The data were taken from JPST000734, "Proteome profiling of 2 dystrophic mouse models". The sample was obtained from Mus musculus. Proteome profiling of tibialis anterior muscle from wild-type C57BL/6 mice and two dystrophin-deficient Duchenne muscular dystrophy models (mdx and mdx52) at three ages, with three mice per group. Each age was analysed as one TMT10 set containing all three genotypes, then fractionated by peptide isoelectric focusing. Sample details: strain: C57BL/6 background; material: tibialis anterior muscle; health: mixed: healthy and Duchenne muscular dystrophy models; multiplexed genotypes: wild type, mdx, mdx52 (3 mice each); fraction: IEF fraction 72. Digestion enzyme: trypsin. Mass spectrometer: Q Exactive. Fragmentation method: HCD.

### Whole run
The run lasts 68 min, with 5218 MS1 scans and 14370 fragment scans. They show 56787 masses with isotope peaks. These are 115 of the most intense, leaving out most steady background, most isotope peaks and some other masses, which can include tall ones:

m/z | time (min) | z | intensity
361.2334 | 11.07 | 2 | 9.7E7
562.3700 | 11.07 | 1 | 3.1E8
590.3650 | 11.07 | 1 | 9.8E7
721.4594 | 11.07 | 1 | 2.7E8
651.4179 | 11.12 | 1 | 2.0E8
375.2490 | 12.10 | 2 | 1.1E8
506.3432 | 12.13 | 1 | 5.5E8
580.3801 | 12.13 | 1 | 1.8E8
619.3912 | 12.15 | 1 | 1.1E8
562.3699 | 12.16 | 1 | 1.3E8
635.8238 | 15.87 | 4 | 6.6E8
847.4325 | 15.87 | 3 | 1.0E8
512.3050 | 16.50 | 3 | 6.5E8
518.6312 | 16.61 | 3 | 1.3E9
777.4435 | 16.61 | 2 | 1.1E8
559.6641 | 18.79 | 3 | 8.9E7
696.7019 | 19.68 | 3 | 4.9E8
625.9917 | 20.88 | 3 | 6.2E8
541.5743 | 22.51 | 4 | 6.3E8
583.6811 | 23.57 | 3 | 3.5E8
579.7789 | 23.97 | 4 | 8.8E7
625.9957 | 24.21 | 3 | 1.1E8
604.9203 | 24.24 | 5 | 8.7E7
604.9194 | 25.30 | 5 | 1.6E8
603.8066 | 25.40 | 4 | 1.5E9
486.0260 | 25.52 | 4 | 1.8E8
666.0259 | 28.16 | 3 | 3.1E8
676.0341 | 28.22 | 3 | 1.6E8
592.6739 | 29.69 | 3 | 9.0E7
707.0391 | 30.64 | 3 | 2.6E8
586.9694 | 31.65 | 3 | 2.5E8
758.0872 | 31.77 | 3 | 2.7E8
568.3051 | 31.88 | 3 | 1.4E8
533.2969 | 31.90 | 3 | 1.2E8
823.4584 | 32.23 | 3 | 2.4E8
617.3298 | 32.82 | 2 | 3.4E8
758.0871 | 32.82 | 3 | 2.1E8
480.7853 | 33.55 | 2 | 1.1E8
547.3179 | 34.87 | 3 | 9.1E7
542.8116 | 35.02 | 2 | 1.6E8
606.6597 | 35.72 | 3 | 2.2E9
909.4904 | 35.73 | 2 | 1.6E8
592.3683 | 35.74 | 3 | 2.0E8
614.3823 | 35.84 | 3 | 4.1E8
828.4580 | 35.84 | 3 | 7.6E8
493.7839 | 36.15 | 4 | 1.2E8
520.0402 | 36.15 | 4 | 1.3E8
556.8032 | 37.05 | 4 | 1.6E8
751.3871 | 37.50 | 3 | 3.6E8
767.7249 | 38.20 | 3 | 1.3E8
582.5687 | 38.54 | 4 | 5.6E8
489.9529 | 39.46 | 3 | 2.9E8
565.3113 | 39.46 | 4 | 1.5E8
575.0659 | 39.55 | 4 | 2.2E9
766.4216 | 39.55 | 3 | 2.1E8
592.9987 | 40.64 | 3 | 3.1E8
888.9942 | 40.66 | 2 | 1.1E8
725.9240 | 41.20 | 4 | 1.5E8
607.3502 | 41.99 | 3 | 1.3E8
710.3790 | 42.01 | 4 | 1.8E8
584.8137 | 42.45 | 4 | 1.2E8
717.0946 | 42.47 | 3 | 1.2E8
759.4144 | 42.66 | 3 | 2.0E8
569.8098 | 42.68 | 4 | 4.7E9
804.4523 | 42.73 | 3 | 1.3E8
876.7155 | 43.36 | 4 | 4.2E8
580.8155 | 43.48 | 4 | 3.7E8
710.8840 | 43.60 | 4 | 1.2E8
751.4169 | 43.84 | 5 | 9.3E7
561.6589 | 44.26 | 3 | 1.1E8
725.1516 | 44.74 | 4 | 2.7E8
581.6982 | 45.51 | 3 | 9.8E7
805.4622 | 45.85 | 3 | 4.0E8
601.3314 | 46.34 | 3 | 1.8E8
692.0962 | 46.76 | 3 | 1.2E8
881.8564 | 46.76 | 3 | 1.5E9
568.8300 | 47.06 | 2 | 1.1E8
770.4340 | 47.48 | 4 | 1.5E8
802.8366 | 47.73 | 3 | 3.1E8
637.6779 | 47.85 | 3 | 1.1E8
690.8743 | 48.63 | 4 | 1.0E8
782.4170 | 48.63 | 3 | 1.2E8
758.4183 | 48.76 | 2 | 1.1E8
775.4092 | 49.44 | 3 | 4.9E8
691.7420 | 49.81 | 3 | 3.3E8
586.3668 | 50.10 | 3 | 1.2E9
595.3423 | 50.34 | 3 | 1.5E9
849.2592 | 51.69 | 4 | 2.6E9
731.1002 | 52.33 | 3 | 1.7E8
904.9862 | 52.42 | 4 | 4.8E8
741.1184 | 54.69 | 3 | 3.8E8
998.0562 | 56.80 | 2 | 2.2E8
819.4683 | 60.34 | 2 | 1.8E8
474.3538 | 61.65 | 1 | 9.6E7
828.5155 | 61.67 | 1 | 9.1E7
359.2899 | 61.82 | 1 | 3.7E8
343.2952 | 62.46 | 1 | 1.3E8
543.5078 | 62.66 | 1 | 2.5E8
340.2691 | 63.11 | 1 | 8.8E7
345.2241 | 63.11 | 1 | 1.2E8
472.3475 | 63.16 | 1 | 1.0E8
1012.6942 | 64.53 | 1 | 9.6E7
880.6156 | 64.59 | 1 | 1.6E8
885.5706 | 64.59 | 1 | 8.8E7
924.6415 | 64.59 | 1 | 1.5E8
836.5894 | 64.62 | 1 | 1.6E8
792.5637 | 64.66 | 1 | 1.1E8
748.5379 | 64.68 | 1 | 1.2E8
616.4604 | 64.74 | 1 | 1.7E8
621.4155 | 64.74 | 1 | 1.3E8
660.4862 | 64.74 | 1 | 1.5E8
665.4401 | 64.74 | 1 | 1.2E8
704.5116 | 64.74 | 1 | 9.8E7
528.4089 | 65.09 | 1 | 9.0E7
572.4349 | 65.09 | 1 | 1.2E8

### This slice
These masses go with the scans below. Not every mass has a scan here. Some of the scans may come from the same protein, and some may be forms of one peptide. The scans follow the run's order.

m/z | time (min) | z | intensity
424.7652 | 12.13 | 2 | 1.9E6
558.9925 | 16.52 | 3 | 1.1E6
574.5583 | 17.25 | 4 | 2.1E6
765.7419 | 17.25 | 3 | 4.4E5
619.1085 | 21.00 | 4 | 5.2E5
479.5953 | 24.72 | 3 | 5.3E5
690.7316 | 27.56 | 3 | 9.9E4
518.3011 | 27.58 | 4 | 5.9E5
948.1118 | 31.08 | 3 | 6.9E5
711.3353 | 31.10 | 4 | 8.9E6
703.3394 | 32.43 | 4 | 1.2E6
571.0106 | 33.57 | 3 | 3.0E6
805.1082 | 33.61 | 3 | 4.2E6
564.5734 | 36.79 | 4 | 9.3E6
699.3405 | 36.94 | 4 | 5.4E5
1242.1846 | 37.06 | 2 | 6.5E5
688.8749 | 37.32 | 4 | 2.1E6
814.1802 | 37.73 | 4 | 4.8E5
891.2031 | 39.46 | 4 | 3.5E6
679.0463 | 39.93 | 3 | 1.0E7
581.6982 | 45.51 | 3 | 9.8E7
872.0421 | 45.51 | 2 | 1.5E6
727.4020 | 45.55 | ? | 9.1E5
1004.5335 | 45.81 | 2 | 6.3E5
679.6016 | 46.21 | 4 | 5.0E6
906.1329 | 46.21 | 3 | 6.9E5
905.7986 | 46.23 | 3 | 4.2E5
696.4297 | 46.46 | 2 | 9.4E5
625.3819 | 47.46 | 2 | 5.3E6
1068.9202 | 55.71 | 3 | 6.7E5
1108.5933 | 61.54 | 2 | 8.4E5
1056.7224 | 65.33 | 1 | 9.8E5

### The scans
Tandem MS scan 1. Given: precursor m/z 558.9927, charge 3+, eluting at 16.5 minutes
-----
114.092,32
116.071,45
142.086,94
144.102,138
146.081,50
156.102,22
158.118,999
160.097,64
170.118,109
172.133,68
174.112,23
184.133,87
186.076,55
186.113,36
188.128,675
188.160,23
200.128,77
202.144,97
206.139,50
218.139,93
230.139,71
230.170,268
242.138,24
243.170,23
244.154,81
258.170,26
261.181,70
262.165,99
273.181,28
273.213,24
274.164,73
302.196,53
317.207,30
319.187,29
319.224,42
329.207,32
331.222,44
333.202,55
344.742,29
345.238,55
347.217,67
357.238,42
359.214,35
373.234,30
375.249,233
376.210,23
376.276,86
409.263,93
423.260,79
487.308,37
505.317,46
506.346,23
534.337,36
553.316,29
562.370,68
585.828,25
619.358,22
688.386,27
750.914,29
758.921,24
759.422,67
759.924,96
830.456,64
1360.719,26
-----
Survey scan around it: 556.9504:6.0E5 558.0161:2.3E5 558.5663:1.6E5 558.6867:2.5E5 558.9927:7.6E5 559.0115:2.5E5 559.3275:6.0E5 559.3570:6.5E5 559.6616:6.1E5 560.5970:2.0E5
What it could be: {"[+229.1629]-EK[+229.1629]EPNNEK[+229.1629]": "highly likely"}
Source protein: Transcription factor COE3 (Ebf3, O08791)
Matched peaks: 230.170: tag ion, 244.154: y2-H2O++, 359.214: b1, 376.276: y1, 423.260: b3++, 487.308: y2-H2O, 505.317: y2, 553.316: parent-NH3+++, 585.828: b6++, 619.358: y3, 830.456: y5

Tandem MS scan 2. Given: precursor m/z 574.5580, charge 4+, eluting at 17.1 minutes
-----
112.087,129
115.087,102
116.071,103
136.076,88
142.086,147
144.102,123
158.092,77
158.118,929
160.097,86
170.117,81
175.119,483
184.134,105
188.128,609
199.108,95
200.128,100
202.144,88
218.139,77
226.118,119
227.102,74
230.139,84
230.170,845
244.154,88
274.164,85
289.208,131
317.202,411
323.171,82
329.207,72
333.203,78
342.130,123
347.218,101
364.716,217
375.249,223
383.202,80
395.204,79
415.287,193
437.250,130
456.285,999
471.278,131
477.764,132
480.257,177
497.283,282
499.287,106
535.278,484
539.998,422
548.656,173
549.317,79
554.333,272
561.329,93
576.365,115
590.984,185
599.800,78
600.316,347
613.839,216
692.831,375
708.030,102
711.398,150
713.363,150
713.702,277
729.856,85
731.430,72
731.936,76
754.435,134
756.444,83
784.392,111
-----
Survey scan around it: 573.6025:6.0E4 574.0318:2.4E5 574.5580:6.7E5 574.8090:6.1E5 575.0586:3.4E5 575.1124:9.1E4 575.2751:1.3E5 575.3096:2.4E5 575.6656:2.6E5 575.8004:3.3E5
What it could be: {"[+229.1629]-SPGTRPEDEADGK[+229.1629]PPQR": "almost certain"}
Source protein: Sodium- and chloride-dependent taurine transporter (Slc6a6, O35316)
Matched peaks: 112.087: imm(R-NH3), 158.092: y1-NH3, 175.119: y1, 230.170: tag ion, 289.208: a1, 317.202: b1, 323.171: int(PPQ), 342.130: int(PED), 364.716: b5++, 383.202: y3-NH3, 456.285: y6++, 471.278: b3, 477.764: b7++, 480.257: y4-NH3, 497.283: y4, 535.278: b8++, 549.317: y8++, 599.800: b9++, 600.316: b13+++, 613.839: y9++, 692.831: b11++, 711.398: b5-NH3

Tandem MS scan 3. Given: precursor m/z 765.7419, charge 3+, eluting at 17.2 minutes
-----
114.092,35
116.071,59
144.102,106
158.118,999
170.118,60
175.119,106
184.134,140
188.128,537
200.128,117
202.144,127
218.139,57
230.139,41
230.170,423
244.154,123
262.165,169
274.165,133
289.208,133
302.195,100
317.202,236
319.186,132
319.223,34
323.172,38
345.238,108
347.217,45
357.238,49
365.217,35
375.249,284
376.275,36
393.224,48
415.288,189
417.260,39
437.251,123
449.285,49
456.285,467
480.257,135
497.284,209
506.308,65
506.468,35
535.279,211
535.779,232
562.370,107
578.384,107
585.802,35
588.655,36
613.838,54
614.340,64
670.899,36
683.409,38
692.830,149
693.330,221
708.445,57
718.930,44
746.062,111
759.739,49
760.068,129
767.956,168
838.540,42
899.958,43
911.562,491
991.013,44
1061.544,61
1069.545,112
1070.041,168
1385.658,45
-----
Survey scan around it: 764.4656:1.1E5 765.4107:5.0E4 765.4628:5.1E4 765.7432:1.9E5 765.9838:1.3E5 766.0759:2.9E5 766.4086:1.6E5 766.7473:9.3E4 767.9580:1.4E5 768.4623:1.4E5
Same neutral mass as scan 2, at another charge and at about the same time. Recurring here: scan 2's b1, b8++, b11++, y1, y4, y6++ and y9++.
What it could be: {"[+229.1629]-SPGTRPEDEADGK[+229.1629]PPQR": "highly likely"}
Source protein: Sodium- and chloride-dependent taurine transporter (Slc6a6, O35316)
Matched peaks: 175.119: y1, 230.170: tag ion, 289.208: a1, 317.202: b1, 323.172: int(PPQ), 456.285: y6++, 480.257: y4-NH3, 497.284: y4, 535.279: b8++, 535.779: b8++ M+1, 613.838: y9++, 614.340: y9++ M+1, 692.830: b11++, 693.330: b11++ M+1, 759.739: parent-H2O+++, 760.068: parent-NH3+++, 911.562: y6, 1069.545: b8

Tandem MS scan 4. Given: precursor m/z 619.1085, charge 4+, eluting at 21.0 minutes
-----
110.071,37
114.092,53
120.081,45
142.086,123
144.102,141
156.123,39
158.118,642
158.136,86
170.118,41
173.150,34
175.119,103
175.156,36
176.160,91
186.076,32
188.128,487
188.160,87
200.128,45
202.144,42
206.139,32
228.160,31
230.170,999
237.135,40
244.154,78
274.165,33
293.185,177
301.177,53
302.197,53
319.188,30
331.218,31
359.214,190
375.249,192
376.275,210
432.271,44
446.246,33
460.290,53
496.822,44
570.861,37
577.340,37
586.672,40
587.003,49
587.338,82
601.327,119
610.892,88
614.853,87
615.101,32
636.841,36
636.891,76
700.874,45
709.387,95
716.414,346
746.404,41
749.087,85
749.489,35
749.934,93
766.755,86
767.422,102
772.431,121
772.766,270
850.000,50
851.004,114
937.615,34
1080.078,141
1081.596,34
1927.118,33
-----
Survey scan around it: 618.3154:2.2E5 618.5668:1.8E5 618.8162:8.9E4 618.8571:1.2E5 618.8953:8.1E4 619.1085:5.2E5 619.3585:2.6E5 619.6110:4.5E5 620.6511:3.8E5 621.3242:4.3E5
What it could be: {"[+229.1629]-ESGDK[+229.1629]PEAQK[+229.1629]PNEK[+229.1629]": "highly likely"}
Source protein: Hypoxia up-regulated protein 1 (Hyou1, Q9JKR6)
Matched peaks: 230.170: tag ion, 244.154: y2-H2O++, 301.177: y3-H2O++, 331.218: a1, 359.214: b1, 376.275: y1, 446.246: b2, 586.672: b10+++, 587.003: b10+++ M+1, 587.338: b10+++ M+2, 601.327: b7++, 614.853: parent-NH3++++, 615.101: parent-NH3++++ M+1, 636.841: b8++, 636.891: y7++, 700.874: b9++, 716.414: y4, 749.934: y9++

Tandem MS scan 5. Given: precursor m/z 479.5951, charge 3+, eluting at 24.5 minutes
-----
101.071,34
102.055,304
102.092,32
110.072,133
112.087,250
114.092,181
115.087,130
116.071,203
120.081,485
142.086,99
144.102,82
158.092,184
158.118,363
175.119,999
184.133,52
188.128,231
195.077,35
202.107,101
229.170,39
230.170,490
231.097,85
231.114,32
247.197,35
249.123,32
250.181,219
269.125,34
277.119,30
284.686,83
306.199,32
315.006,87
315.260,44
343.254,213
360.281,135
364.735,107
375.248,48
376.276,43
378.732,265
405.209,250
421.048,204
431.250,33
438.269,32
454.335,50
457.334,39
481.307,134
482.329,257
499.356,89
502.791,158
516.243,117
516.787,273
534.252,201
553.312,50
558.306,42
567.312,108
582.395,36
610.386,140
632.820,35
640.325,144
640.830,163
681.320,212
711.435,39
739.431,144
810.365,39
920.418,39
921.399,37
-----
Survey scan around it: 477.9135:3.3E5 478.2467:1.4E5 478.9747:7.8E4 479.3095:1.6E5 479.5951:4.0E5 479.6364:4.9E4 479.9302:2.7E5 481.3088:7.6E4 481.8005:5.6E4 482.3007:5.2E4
What it could be: {"[+229.1629]-LRQEFETER": "almost certain"}
Source protein: Rho GTPase-activating protein 30 (Arhgap30, Q640N3)
Matched peaks: 101.071: imm(Q), 102.055: imm(E), 112.087: imm(R-NH3), 120.081: imm(F), 158.092: y1-NH3, 175.119: y1, 230.170: tag ion, 231.097: int(ET), 249.123: int(EF-CO), 250.181: b2++, 277.119: int(EF), 315.260: a1, 343.254: b1, 378.732: b4++, 405.209: y3, 482.329: b2-NH3, 499.356: b2, 516.243: y4-H2O, 516.787: b6++, 534.252: y4, 558.306: b7-H2O++, 567.312: b7++, 610.386: b3-NH3, 681.320: y5, 739.431: b4-NH3, 810.365: y6, 920.418: y7-H2O, 921.399: y7-NH3

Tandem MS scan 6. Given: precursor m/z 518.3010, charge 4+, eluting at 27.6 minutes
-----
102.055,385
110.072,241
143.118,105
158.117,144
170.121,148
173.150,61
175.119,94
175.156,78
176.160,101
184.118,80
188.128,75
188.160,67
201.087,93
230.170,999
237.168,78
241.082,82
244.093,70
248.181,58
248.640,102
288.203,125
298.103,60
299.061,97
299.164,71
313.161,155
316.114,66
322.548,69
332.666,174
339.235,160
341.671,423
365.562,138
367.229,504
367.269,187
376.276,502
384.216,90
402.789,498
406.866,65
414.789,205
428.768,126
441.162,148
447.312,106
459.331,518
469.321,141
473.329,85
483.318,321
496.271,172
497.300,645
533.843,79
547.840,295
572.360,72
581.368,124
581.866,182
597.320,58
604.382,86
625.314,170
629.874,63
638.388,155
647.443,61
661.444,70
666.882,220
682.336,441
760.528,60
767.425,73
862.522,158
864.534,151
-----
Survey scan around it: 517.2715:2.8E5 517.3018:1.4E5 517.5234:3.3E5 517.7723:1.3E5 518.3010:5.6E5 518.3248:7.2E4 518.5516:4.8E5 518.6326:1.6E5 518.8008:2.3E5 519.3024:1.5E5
What it could be: {"[+229.1629]-HEEGLNEDLAK[+229.1629]K[+229.1629]": "almost certain"}
Source protein: SNF-related serine/threonine-protein kinase (Snrk, Q8VDU5)
Matched peaks: 102.055: imm(E), 110.072: imm(H), 184.118: b1++, 230.170: tag ion, 244.093: int(NE), 248.640: b2++, 298.103: int(EEG-H2O), 313.161: b3++, 316.114: int(EEG), 332.666: b4-H2O++, 339.235: a1, 341.671: b4++, 367.229: b1, 367.269: y2++, 376.276: y1, 402.789: y3++, 459.331: y4++, 496.271: b2, 572.360: y6-H2O++, 581.368: y6++, 597.320: a3, 625.314: b3, 629.874: y7-NH3++, 638.388: y7++, 682.336: b4

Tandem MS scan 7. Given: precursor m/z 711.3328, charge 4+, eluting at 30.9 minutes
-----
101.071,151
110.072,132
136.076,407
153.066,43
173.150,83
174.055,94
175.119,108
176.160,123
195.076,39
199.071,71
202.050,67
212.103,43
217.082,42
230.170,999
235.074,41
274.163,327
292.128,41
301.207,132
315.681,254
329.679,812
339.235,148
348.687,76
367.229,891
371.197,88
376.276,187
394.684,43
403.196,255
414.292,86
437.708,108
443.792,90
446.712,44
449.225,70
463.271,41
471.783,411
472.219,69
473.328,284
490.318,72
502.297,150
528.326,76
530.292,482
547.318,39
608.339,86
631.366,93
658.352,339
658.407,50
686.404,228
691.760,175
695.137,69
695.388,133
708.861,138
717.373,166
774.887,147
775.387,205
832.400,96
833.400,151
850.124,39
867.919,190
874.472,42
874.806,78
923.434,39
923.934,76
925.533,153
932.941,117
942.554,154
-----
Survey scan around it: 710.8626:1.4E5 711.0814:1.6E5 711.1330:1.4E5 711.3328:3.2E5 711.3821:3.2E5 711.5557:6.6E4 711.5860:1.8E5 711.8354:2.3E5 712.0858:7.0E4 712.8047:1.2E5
What it could be: {"[+229.1629]-HYQM[+15.9949]SSEADDW[+31.9898]C[+57.0215]IPSREPK[+229.1629]": "highly likely"}
Source protein: [Pyruvate dehydrogenase (acetyl-transferring)] kinase isozyme 4, mitochondrial (Pdk4, O70571)
Matched peaks: 101.071: imm(Q), 110.072: imm(H), 136.076: imm(Y), 199.071: int(SE-H2O), 217.082: int(SE), 230.170: tag ion, 235.074: int(M[+15.9949]S), 292.128: int(YQ), 329.679: b3++, 339.235: a1, 367.229: b1, 376.276: y1, 394.684: b4-NH3++, 403.196: b4++, 437.708: b5-H2O++, 446.712: b5++, 463.271: y6-NH3++, 471.783: y6++, 473.328: y2, 502.297: a2, 528.326: y7++, 530.292: b2, 608.339: y8++, 658.352: b3, 708.861: y9-NH3++, 717.373: y9++, 774.887: y10++, 775.387: y10++ M+1, 832.400: y11++, 867.919: y12++, 923.434: y13-H2O++, 923.934: y13-NH3++, 925.533: y6-NH3, 942.554: y6

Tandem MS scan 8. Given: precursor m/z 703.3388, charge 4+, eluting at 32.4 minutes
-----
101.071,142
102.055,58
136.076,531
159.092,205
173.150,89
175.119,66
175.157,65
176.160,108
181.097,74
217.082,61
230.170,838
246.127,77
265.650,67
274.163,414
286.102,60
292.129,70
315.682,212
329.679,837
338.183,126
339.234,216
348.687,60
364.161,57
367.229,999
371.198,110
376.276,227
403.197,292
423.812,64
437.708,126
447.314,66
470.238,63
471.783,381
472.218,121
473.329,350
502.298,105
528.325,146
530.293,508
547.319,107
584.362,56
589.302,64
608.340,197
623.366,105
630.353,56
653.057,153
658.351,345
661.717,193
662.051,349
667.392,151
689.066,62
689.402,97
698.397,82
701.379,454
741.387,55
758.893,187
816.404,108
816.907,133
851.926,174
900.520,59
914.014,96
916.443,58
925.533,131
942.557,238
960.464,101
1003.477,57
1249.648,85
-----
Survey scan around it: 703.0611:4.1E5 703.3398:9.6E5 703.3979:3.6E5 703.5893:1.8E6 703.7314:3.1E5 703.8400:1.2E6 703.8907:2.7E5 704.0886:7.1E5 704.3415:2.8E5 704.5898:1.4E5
Relative to scan 7, this peptide measures about 31.98 Da lighter. Recurring here: that scan's b3++, b4++, y1, y2, y6, y6++, y7++ and y8++. Moved by the same mass, divided by the ion's charge: that scan's y9++ to 701.379, y10++ to 758.893, y11++ to 816.404, y12++ to 851.926.
What it could be: {"[+229.1629]-HYQM[+15.9949]SSEADDWC[+57.0215]IPSREPK[+229.1629]": "almost certain"}
Source protein: [Pyruvate dehydrogenase (acetyl-transferring)] kinase isozyme 4, mitochondrial (Pdk4, O70571)
Matched peaks: 101.071: imm(Q), 102.055: imm(E), 136.076: imm(Y), 159.092: imm(W), 217.082: int(SE), 230.170: tag ion, 265.650: b2++, 292.129: int(YQ), 329.679: b3++, 339.234: a1, 367.229: b1, 376.276: y1, 403.197: b4++, 437.708: b5-H2O++, 470.238: int(PSRE), 471.783: y6++, 473.329: y2, 502.298: a2, 528.325: y7++, 530.293: b2, 584.362: y3-H2O, 608.340: y8++, 630.353: a3, 658.351: b3, 701.379: y9++, 741.387: b4-CH4SO, 758.893: y10++, 816.404: y11++, 816.907: y11++ M+1, 851.926: y12++, 916.443: y13++, 925.533: y6-NH3, 942.557: y6, 1003.477: y15++

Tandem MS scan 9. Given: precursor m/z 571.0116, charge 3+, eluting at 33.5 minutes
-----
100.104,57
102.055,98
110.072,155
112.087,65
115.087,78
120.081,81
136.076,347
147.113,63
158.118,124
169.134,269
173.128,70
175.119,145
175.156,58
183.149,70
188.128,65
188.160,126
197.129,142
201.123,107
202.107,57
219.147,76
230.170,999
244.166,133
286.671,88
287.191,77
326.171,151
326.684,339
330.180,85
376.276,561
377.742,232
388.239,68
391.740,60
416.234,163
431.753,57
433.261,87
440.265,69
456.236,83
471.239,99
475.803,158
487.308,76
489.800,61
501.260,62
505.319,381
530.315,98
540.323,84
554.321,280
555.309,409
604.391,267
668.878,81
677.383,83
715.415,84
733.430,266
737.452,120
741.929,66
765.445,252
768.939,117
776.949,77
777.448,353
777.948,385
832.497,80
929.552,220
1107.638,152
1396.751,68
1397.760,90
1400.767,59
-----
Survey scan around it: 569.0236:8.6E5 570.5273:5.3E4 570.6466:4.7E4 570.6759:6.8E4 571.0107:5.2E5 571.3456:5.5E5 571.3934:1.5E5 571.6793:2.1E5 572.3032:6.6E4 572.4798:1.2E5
What it could be: {"[+229.1629]-GERPLPVEVEK[+229.1629]": "almost certain"}
Source protein: Hepatoma-derived growth factor (Hdgf, P51859)
Matched peaks: 102.055: imm(E), 112.087: imm(R-NH3), 230.170: tag ion, 286.671: b3++, 287.191: b1, 326.171: int(PVE), 326.684: b4-NH3++, 376.276: y1, 388.239: a2, 391.740: b5++, 416.234: b2, 431.753: b6-NH3++, 440.265: b6++, 487.308: y2-H2O, 489.800: b7++, 505.319: y2, 554.321: b8++, 555.309: b3-NH3, 604.391: y3, 715.415: y4-H2O, 733.430: y4, 765.445: b5-NH3, 832.497: y5, 929.552: y6, 1107.638: b8

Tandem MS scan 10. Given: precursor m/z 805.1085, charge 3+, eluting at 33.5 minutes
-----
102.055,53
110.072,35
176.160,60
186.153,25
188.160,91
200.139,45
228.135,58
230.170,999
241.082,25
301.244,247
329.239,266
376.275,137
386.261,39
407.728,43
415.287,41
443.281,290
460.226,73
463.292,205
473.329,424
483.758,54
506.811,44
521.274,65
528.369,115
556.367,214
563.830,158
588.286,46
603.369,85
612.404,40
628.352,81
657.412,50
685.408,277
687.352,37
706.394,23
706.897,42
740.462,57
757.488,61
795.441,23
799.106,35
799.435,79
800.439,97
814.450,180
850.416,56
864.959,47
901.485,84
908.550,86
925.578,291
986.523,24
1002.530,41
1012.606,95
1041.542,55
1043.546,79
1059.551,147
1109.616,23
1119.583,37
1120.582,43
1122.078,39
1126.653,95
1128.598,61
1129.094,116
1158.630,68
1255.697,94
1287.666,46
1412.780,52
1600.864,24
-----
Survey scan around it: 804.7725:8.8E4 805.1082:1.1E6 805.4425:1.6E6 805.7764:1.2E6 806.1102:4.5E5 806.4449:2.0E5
What it could be: {"[+229.1629]-VNLEESTGVENSPAGARPK[+229.1629]": "almost certain"}
Source protein: Sec1 family domain-containing protein 1 (Scfd1, Q8BRF7)
Matched peaks: 102.055: imm(E), 200.139: int(NL-CO), 228.135: int(NL), 230.170: tag ion, 301.244: a1, 329.239: b1, 376.275: y1, 415.287: a2, 443.281: b2, 463.292: y7++, 473.329: y2, 506.811: y8++, 528.369: a3, 556.367: b3, 563.830: y9++, 612.404: y3-NH3, 628.352: y10++, 657.412: a4, 685.408: b4, 706.394: y12++, 740.462: y5-NH3, 757.488: y5, 799.106: parent-H2O+++, 799.435: parent-NH3+++, 800.439: y14++, 814.450: b5, 864.959: y15++, 901.485: b6, 908.550: y7-NH3, 925.578: y7, 1002.530: b7, 1012.606: y8, 1041.542: b8-H2O, 1059.551: b8, 1126.653: y9, 1158.630: b9, 1255.697: y10, 1287.666: b10

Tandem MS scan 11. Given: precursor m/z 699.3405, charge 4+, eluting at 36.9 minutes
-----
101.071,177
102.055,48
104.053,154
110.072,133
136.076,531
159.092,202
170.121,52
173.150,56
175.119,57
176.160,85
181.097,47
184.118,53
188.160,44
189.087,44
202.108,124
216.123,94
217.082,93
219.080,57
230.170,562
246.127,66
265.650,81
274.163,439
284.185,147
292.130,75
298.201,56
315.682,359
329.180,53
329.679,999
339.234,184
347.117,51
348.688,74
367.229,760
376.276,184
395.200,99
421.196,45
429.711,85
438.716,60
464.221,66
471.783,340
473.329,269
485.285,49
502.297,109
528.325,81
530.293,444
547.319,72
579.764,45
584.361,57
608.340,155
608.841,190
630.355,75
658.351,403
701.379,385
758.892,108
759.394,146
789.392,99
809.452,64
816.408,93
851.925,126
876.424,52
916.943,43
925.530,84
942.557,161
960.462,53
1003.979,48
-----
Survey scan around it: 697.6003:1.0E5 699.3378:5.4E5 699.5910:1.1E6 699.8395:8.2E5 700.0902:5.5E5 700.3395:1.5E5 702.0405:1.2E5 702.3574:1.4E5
Compared with scan 8, this peptide measures about 15.99 Da lighter. Shared peaks include that scan's y6, y6++, y7++, y8++, y9++, y10++, y11++ and y12++. Moved by the same mass, divided by the ion's charge: that scan's b4++ to 395.200.
What it could be: {"[+229.1629]-HYQMSSEADDWC[+57.0215]IPSREPK[+229.1629]": "almost certain"}
Source protein: [Pyruvate dehydrogenase (acetyl-transferring)] kinase isozyme 4, mitochondrial (Pdk4, O70571)
Matched peaks: 101.071: imm(Q), 102.055: imm(E), 104.053: imm(M), 110.072: imm(H), 136.076: imm(Y), 159.092: imm(W), 184.118: b1++, 189.087: int(SE-CO), 217.082: int(SE), 219.080: int(MS), 230.170: tag ion, 265.650: b2++, 292.130: int(YQ), 329.679: b3++, 339.234: a1, 347.117: int(WC[+57.0215]), 367.229: b1, 376.276: y1, 395.200: b4++, 429.711: b5-H2O++, 438.716: b5++, 471.783: y6++, 473.329: y2, 502.297: a2, 528.325: y7++, 530.293: b2, 584.361: y3-H2O, 608.340: y8++, 608.841: y8++ M+1, 630.355: a3, 658.351: b3, 701.379: y9++, 758.892: y10++, 759.394: y10++ M+1, 789.392: b4, 816.408: y11++, 851.925: y12++, 876.424: b5, 925.530: y6-NH3, 942.557: y6

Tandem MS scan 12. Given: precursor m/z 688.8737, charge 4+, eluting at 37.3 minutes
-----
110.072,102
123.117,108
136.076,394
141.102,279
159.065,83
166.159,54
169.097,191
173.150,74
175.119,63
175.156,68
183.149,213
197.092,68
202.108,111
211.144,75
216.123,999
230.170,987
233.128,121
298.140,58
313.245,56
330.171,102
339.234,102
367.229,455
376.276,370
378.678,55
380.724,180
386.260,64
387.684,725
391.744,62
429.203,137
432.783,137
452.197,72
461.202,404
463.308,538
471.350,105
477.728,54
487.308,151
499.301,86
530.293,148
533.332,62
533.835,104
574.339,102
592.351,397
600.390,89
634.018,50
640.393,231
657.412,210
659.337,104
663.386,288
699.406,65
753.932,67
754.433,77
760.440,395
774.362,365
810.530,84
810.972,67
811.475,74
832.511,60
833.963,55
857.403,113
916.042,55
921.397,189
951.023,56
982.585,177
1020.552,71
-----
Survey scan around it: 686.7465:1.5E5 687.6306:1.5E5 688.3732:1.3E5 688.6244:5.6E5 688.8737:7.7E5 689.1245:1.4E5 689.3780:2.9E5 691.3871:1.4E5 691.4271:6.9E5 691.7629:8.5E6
What it could be: {"[+229.1629]-HYEDM[+15.9949]PLLK[+229.1629]EPYPAESK[+229.1629] at M+2": "almost certain"}
Source protein: Cardiac-enriched FHL2-interacting protein (CEFIP, D3Z1D3)
Matched peaks: 110.072: imm(H), 136.076: imm(Y), 141.102: int(PA-CO), 169.097: int(PA), 183.149: int(PL-CO), 211.144: int(PL), 230.170: tag ion, 298.140: int(PAE), 330.171: b3++, 339.234: a1, 367.229: b1, 376.276: y1, 378.678: b4-H2O++, 380.724: y5++, 387.684: b4++, 452.197: b5-H2O++, 461.202: b5++, 463.308: y2, 471.350: int(LK[+229.1629]), 487.308: int(K[+229.1629]E), 530.293: b2, 574.339: y3-H2O, 592.351: y3, 600.390: int(LK[+229.1629]E), 659.337: b3, 663.386: y4, 753.932: y9++, 754.433: y9++ M+1, 760.440: y5, 774.362: b4, 810.530: int(PLLK[+229.1629]E), 857.403: b5-CH4SO, 921.397: b5, 1020.552: y7

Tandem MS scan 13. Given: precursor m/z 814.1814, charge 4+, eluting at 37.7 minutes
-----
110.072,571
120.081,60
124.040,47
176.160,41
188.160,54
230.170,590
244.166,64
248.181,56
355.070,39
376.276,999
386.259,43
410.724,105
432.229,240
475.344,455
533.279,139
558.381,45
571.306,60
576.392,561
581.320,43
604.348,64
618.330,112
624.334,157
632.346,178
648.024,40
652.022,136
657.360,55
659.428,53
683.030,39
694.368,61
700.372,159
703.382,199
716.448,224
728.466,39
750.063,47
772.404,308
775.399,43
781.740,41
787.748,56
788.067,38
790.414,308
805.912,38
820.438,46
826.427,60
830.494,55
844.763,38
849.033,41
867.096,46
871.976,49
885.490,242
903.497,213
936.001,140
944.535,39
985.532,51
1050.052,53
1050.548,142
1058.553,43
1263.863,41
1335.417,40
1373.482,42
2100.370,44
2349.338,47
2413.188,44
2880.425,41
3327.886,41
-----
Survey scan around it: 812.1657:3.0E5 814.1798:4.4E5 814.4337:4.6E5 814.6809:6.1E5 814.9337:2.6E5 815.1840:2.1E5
What it could be: {"[+229.1629]-SDTVASLHTEK[+229.1629]NEVEFNNGM[+15.9949]TVK[+229.1629]": "almost certain"}
Source protein: Apolipoprotein B-100 (Apob, E9Q414)
Matched peaks: 110.072: imm(H), 120.081: imm(F), 230.170: tag ion, 376.276: y1, 432.229: b2, 475.344: y2, 533.279: b3, 558.381: y3-H2O, 571.306: b9++, 576.392: y3, 581.320: b12+++, 604.348: a4, 624.334: b13+++, 632.346: b4, 657.360: b14+++, 659.428: y4-CH4SO, 700.372: b15+++, 703.382: b5, 716.448: y5-CH4SO, 772.404: b6-H2O, 790.414: b6, 830.494: y6-CH4SO, 885.490: b7-H2O, 903.497: b7, 936.001: b13++, 944.535: y7-CH4SO, 985.532: b14++, 1050.052: b15++

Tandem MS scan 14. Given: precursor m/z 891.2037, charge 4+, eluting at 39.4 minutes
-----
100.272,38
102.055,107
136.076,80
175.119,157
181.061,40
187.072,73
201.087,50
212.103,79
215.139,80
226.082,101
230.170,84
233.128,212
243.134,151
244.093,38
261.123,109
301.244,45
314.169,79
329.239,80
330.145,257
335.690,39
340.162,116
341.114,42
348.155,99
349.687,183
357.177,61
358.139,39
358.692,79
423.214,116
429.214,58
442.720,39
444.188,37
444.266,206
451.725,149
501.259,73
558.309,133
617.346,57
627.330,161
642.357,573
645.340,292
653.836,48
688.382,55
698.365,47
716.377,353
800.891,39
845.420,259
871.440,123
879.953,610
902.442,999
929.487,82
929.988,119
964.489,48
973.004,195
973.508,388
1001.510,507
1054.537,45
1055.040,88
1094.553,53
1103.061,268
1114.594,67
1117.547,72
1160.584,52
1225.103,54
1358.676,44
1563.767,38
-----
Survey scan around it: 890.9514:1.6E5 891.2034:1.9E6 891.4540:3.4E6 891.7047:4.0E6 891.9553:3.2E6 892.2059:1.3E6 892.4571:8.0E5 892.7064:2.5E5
What it could be: {"[+229.1629]-VDNSAEGVIENPYSVPNQIHQNREPPSSVR": "almost certain"}
Source protein: Isoform 3 of Titin (Ttn, A2ASS6-3)
Matched peaks: 102.055: imm(E), 136.076: imm(Y), 175.119: y1, 187.072: int(EG), 201.087: int(AE), 212.103: int(NP), 215.139: int(IE-CO), 226.082: int(EN-H2O), 230.170: tag ion, 233.128: int(PY-CO), 243.134: int(IE), 244.093: int(EN), 261.123: int(PY), 301.244: a1, 329.239: b1, 330.145: int(PYS-H2O), 340.162: int(PNQ), 348.155: int(PYS), 357.177: int(IEN), 444.266: b2, 558.309: b3, 617.346: a4, 627.330: b4-H2O, 642.357: y6, 645.340: b4, 653.836: y11++, 688.382: a5, 698.365: b5-H2O, 716.377: b5, 845.420: b6, 871.440: y15-NH3++, 879.953: y15++, 902.442: b7, 929.487: y16++, 929.988: y16++ M+1, 964.489: y17-NH3++, 973.004: y17++, 973.508: y17++ M+1, 1001.510: b8, 1054.537: y18++, 1055.040: y18++ M+1, 1094.553: y19-NH3++, 1103.061: y19++, 1114.594: b9

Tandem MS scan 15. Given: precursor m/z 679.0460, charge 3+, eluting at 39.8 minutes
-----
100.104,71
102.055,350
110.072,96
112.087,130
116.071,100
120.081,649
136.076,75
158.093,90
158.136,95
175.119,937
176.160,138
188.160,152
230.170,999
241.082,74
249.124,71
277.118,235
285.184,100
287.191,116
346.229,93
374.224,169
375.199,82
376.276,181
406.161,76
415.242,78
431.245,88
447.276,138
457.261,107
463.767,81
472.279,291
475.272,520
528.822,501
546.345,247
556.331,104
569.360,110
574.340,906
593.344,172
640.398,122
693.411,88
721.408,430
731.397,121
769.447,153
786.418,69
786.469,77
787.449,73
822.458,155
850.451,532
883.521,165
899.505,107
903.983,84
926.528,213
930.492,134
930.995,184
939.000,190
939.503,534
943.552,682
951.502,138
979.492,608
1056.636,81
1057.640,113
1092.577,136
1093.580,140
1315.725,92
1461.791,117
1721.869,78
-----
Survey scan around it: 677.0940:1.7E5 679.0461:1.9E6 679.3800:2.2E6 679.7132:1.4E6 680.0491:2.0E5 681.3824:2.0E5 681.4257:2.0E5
What it could be: {"[+229.1629]-GSTVFEELPNK[+229.1629]AER": "almost certain"}
Source protein: Lactotransferrin (Ltf, P08071)
Matched peaks: 102.055: imm(E), 112.087: imm(R-NH3), 120.081: imm(F), 158.093: y1-NH3, 175.119: y1, 230.170: tag ion, 249.124: int(FE-CO), 277.118: int(FE), 287.191: b1, 346.229: a2, 374.224: b2, 375.199: y3, 406.161: int(FEE), 415.242: y5-NH3++, 447.276: a3, 457.261: b3-H2O, 463.767: y6-NH3++, 472.279: y6++, 475.272: b3, 528.822: y7++, 546.345: a4, 556.331: b4-H2O, 569.360: int(PNK[+229.1629]), 574.340: b4, 593.344: y8++, 640.398: int(PNK[+229.1629]A), 693.411: a5, 721.408: b5, 731.397: y10++, 822.458: b11-NH3++, 850.451: b6, 926.528: y6-NH3, 943.552: y6, 951.502: a7, 979.492: b7, 1056.636: y7, 1092.577: b8, 1093.580: b8 M+1, 1461.791: y10

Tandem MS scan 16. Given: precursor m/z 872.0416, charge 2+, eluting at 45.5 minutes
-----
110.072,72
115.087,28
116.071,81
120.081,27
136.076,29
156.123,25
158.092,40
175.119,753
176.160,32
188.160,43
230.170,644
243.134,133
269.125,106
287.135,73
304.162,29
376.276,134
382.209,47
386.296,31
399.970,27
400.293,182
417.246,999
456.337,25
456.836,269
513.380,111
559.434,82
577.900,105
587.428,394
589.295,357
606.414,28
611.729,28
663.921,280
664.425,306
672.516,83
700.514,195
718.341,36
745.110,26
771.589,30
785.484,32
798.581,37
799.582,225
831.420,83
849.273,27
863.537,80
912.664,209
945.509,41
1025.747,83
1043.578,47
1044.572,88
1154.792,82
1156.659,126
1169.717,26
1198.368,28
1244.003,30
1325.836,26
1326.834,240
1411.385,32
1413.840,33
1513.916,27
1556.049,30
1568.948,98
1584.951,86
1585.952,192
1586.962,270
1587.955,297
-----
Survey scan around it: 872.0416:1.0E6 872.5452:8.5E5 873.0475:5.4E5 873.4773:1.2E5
What it could be: {"[+229.1629]-K[+229.1629]LVIIEGDLER": "almost certain"}
Source protein: Tropomyosin alpha-3 chain (Tpm3, P21107)
Matched peaks: 158.092: y1-NH3, 175.119: y1, 230.170: tag ion, 243.134: int(IE), 287.135: y2-NH3, 304.162: y2, 417.246: y3, 513.380: b5++, 559.434: a1, 577.900: b6++, 587.428: b1, 589.295: y5, 606.414: b7++, 663.921: b8++, 664.425: b8++ M+1, 672.516: a2, 700.514: b2, 718.341: y6, 771.589: a3, 799.582: b3, 831.420: y7, 863.537: parent-NH3++, 912.664: b4, 1025.747: b5, 1043.578: y9, 1154.792: b6, 1156.659: y10, 1326.834: b8

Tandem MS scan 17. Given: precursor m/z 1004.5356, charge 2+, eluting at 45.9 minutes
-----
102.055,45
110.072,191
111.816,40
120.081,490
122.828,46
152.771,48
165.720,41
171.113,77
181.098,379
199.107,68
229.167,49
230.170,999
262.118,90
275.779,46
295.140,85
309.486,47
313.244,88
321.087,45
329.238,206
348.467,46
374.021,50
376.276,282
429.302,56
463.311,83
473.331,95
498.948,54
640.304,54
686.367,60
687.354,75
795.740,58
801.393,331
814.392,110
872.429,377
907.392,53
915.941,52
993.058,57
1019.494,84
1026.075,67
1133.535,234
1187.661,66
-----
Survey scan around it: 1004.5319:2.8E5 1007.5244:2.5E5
What it could be: no reliable match

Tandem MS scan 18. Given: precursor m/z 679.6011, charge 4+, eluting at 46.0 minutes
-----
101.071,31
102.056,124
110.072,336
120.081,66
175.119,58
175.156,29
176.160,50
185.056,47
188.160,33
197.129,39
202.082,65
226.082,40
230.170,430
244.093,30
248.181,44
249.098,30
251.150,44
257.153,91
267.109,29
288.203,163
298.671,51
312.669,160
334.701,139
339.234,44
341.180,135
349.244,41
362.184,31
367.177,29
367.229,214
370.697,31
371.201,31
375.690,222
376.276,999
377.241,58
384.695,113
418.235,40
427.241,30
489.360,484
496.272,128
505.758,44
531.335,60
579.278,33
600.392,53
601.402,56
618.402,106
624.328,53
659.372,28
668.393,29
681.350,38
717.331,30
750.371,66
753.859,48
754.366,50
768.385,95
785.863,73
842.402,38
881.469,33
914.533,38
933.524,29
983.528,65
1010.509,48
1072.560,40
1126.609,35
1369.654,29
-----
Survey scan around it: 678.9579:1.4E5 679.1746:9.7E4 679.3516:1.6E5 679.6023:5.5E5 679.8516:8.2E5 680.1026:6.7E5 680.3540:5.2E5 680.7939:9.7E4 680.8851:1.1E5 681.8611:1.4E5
What it could be: {"[+229.1629]-HEQGSIEM[+15.9949]FEHLVNSNELK[+229.1629]": "almost certain"}
Source protein: Deoxynucleoside triphosphate triphosphohydrolase SAMHD1 (Samhd1, Q60710)
Matched peaks: 101.071: imm(Q), 102.056: imm(E), 110.072: imm(H), 120.081: imm(F), 202.082: int(NS), 226.082: int(NE-H2O), 230.170: tag ion, 244.093: int(NE), 249.098: int(EH-H2O), 251.150: int(HL), 267.109: int(EH), 312.669: b3++, 339.234: a1, 341.180: b4++, 367.229: b1, 375.690: b5-H2O++, 376.276: y1, 384.695: b5++, 489.360: y2, 496.272: b2, 505.758: b7++, 579.278: b8++, 600.392: y3-H2O, 618.402: y3, 624.328: b3, 681.350: b4, 717.331: b10++, 750.371: b5-H2O, 768.385: b5, 785.863: b11++, 842.402: b12++, 881.469: b6, 933.524: y6, 1010.509: b7, 1369.654: b10-CH4SO

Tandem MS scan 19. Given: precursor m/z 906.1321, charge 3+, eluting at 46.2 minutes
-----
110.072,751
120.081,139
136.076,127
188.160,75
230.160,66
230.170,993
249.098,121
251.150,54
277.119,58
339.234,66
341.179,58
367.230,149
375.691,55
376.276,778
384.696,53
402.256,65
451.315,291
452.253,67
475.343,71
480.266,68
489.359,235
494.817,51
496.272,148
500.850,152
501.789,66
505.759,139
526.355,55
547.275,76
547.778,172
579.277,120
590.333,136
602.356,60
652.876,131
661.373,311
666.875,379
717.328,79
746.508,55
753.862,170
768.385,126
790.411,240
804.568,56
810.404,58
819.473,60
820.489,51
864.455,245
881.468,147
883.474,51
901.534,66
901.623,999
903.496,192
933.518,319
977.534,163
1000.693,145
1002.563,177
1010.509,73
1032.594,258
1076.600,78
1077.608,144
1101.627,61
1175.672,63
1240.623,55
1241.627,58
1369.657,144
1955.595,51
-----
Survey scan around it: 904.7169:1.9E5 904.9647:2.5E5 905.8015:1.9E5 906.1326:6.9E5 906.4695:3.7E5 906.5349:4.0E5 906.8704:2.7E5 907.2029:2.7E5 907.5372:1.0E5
What it could be: {"[+229.1629]-HEQGSIEM[+15.9949]FEHLVNSNELK[+229.1629] at M+1": "almost certain"}
Source protein: Deoxynucleoside triphosphate triphosphohydrolase SAMHD1 (Samhd1, Q60710)
Matched peaks: 110.072: imm(H), 120.081: imm(F), 230.170: tag ion, 339.234: a1, 341.179: b4++, 367.230: b1, 375.691: b5-H2O++, 376.276: y1, 384.696: b5++, 489.359: y2, 496.272: b2, 505.759: b7++, 579.277: b8++, 717.328: b10++, 768.385: b5, 819.473: y5, 881.468: b6, 933.518: y6, 1010.509: b7, 1032.594: y7, 1240.623: b9-CH4SO, 1241.627: b9-CH4SO M+1, 1369.657: b10-CH4SO

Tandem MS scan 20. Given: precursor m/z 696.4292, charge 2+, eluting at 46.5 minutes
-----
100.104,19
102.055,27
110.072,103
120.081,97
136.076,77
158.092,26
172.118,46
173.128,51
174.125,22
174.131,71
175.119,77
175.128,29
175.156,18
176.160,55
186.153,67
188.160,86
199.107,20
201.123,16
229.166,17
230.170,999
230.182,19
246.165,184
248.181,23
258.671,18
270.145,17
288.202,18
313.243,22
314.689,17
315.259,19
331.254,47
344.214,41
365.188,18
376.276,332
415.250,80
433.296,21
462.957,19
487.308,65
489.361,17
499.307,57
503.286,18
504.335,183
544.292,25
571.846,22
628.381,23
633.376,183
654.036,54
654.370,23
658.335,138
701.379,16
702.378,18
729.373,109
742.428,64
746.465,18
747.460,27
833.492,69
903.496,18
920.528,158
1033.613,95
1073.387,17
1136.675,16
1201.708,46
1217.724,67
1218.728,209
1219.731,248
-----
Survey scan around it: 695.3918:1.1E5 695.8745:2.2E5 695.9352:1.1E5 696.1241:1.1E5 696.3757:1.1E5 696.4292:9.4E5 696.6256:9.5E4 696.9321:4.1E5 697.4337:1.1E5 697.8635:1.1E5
What it could be: none found

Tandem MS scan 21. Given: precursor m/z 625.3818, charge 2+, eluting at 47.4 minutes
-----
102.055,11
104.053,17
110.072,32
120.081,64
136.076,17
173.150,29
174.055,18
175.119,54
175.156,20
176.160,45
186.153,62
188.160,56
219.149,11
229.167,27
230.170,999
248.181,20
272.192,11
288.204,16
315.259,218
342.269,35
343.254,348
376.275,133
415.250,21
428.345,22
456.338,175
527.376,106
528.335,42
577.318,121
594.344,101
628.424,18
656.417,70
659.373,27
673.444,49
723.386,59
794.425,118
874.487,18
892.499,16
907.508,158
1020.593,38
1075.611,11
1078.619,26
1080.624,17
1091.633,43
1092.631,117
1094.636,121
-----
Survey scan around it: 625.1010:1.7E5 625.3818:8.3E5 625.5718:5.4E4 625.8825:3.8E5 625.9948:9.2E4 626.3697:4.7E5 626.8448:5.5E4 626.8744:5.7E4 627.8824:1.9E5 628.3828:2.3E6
What it could be: no confident match

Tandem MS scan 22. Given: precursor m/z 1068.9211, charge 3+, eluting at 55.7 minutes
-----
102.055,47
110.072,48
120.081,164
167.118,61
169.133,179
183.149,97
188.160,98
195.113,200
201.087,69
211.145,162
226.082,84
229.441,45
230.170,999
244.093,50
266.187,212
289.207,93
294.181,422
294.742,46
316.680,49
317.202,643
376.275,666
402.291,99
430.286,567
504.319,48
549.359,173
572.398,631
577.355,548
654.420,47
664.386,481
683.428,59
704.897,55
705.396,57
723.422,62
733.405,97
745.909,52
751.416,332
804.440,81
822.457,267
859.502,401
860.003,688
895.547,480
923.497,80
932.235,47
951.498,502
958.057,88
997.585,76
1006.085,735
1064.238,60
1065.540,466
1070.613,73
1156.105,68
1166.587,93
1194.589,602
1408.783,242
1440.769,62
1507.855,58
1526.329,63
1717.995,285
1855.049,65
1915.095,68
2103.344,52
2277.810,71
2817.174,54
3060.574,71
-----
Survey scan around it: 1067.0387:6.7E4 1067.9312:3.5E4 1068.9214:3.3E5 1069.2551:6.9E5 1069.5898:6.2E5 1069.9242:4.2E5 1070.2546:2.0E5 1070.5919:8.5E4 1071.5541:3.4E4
What it could be: {"[+229.1629]-SLFSSAENEPPVPLVGNWRPPQ[+0.9840]PVK[+229.1629]": "highly likely"}
Source protein: Carbonic anhydrase 3 (Ca3, P16015)
Matched peaks: 102.055: imm(E), 120.081: imm(F), 167.118: int(PP-CO), 183.149: int(PL-CO), 195.113: int(PP), 201.087: int(AE), 211.145: int(PL), 226.082: int(EN-H2O), 230.170: tag ion, 244.093: int(EN), 289.207: a1, 294.181: int(PPV), 317.202: b1, 376.275: y1, 402.291: a2, 430.286: b2, 504.319: int(PPVPL), 549.359: a3, 572.398: y3, 577.355: b3, 664.386: b4, 683.428: y4-H2O, 704.897: y10++, 705.396: y10++ M+1, 723.422: a5, 733.405: b5-H2O, 751.416: b5, 804.440: b6-H2O, 822.457: b6, 859.502: y13++, 860.003: y13++ M+1, 895.547: y6, 923.497: a7, 951.498: b7, 997.585: y16-NH3++, 1006.085: y16++, 1065.540: b8, 1070.613: y17++, 1166.587: a9, 1194.589: b9, 1408.783: y10, 1507.855: y11, 1717.995: y13

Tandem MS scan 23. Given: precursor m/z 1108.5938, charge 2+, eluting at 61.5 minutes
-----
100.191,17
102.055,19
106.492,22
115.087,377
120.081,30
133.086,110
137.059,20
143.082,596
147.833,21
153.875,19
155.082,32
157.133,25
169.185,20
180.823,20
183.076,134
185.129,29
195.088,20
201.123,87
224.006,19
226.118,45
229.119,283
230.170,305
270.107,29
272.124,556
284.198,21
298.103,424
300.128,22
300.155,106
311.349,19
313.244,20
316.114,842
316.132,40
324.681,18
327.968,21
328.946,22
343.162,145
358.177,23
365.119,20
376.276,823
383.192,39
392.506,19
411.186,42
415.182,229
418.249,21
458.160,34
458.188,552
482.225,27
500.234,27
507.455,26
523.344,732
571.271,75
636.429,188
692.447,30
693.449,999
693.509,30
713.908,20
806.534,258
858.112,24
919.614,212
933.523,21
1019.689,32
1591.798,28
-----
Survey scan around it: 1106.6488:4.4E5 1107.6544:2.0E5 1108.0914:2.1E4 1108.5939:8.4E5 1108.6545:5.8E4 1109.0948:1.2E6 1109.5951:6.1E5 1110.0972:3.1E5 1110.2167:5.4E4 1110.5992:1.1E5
What it could be: unknown

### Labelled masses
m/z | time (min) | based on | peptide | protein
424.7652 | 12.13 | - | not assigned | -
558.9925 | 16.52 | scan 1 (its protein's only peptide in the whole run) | [+229.1629]-EK[+229.1629]EPNNEK[+229.1629] | Ebf3 (rests on one peptide)
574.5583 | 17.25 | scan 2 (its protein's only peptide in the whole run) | [+229.1629]-SPGTRPEDEADGK[+229.1629]PPQR | Slc6a6 (rests on one peptide)
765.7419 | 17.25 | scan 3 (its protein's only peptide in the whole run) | [+229.1629]-SPGTRPEDEADGK[+229.1629]PPQR | Slc6a6 (rests on one peptide)
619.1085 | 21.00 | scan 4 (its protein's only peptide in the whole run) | [+229.1629]-ESGDK[+229.1629]PEAQK[+229.1629]PNEK[+229.1629] | Hyou1 (rests on one peptide)
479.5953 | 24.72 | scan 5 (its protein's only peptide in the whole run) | [+229.1629]-LRQEFETER | Arhgap30 (rests on one peptide)
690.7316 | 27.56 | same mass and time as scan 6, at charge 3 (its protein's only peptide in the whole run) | [+229.1629]-HEEGLNEDLAK[+229.1629]K[+229.1629] | Snrk (rests on one peptide)
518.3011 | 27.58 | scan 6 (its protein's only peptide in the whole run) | [+229.1629]-HEEGLNEDLAK[+229.1629]K[+229.1629] | Snrk (rests on one peptide)
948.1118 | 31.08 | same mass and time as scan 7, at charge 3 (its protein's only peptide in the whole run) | [+229.1629]-HYQM[+15.9949]SSEADDW[+31.9898]C[+57.0215]IPSREPK[+229.1629] | Pdk4 (rests on one peptide)
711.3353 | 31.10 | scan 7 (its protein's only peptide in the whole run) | [+229.1629]-HYQM[+15.9949]SSEADDW[+31.9898]C[+57.0215]IPSREPK[+229.1629] | Pdk4 (rests on one peptide)
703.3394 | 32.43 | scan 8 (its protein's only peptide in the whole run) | [+229.1629]-HYQM[+15.9949]SSEADDWC[+57.0215]IPSREPK[+229.1629] | Pdk4 (rests on one peptide)
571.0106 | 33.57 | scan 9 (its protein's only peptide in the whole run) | [+229.1629]-GERPLPVEVEK[+229.1629] | Hdgf (rests on one peptide)
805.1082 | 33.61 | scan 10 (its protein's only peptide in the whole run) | [+229.1629]-VNLEESTGVENSPAGARPK[+229.1629] | Scfd1 (rests on one peptide)
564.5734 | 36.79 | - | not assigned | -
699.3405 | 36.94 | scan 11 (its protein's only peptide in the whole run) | [+229.1629]-HYQMSSEADDWC[+57.0215]IPSREPK[+229.1629] | Pdk4 (rests on one peptide)
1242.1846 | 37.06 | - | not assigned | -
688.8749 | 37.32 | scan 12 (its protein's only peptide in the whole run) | [+229.1629]-HYEDM[+15.9949]PLLK[+229.1629]EPYPAESK[+229.1629] at M+2 | CEFIP (rests on one peptide)
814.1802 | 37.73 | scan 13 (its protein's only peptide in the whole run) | [+229.1629]-SDTVASLHTEK[+229.1629]NEVEFNNGM[+15.9949]TVK[+229.1629] | Apob (rests on one peptide)
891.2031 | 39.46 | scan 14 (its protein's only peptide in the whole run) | [+229.1629]-VDNSAEGVIENPYSVPNQIHQNREPPSSVR | Ttn (rests on one peptide)
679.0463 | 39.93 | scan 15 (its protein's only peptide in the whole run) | [+229.1629]-GSTVFEELPNK[+229.1629]AER | Ltf (rests on one peptide)
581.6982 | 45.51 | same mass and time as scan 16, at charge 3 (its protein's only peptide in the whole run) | [+229.1629]-K[+229.1629]LVIIEGDLER | Tpm3 (rests on one peptide)
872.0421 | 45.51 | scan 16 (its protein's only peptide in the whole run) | [+229.1629]-K[+229.1629]LVIIEGDLER | Tpm3 (rests on one peptide)
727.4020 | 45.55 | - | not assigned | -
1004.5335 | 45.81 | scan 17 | not assigned | -
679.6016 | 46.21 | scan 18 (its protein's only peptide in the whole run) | [+229.1629]-HEQGSIEM[+15.9949]FEHLVNSNELK[+229.1629] | Samhd1 (rests on one peptide)
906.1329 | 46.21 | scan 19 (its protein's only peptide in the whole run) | [+229.1629]-HEQGSIEM[+15.9949]FEHLVNSNELK[+229.1629] at M+1 | Samhd1 (rests on one peptide)
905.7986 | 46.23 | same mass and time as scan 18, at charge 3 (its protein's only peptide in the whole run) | [+229.1629]-HEQGSIEM[+15.9949]FEHLVNSNELK[+229.1629] | Samhd1 (rests on one peptide)
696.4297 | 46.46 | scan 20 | not assigned | -
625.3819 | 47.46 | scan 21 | not assigned | -
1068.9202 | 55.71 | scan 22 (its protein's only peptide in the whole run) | [+229.1629]-SLFSSAENEPPVPLVGNWRPPQ[+0.9840]PVK[+229.1629] | Ca3 (rests on one peptide)
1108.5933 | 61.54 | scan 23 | not assigned | -
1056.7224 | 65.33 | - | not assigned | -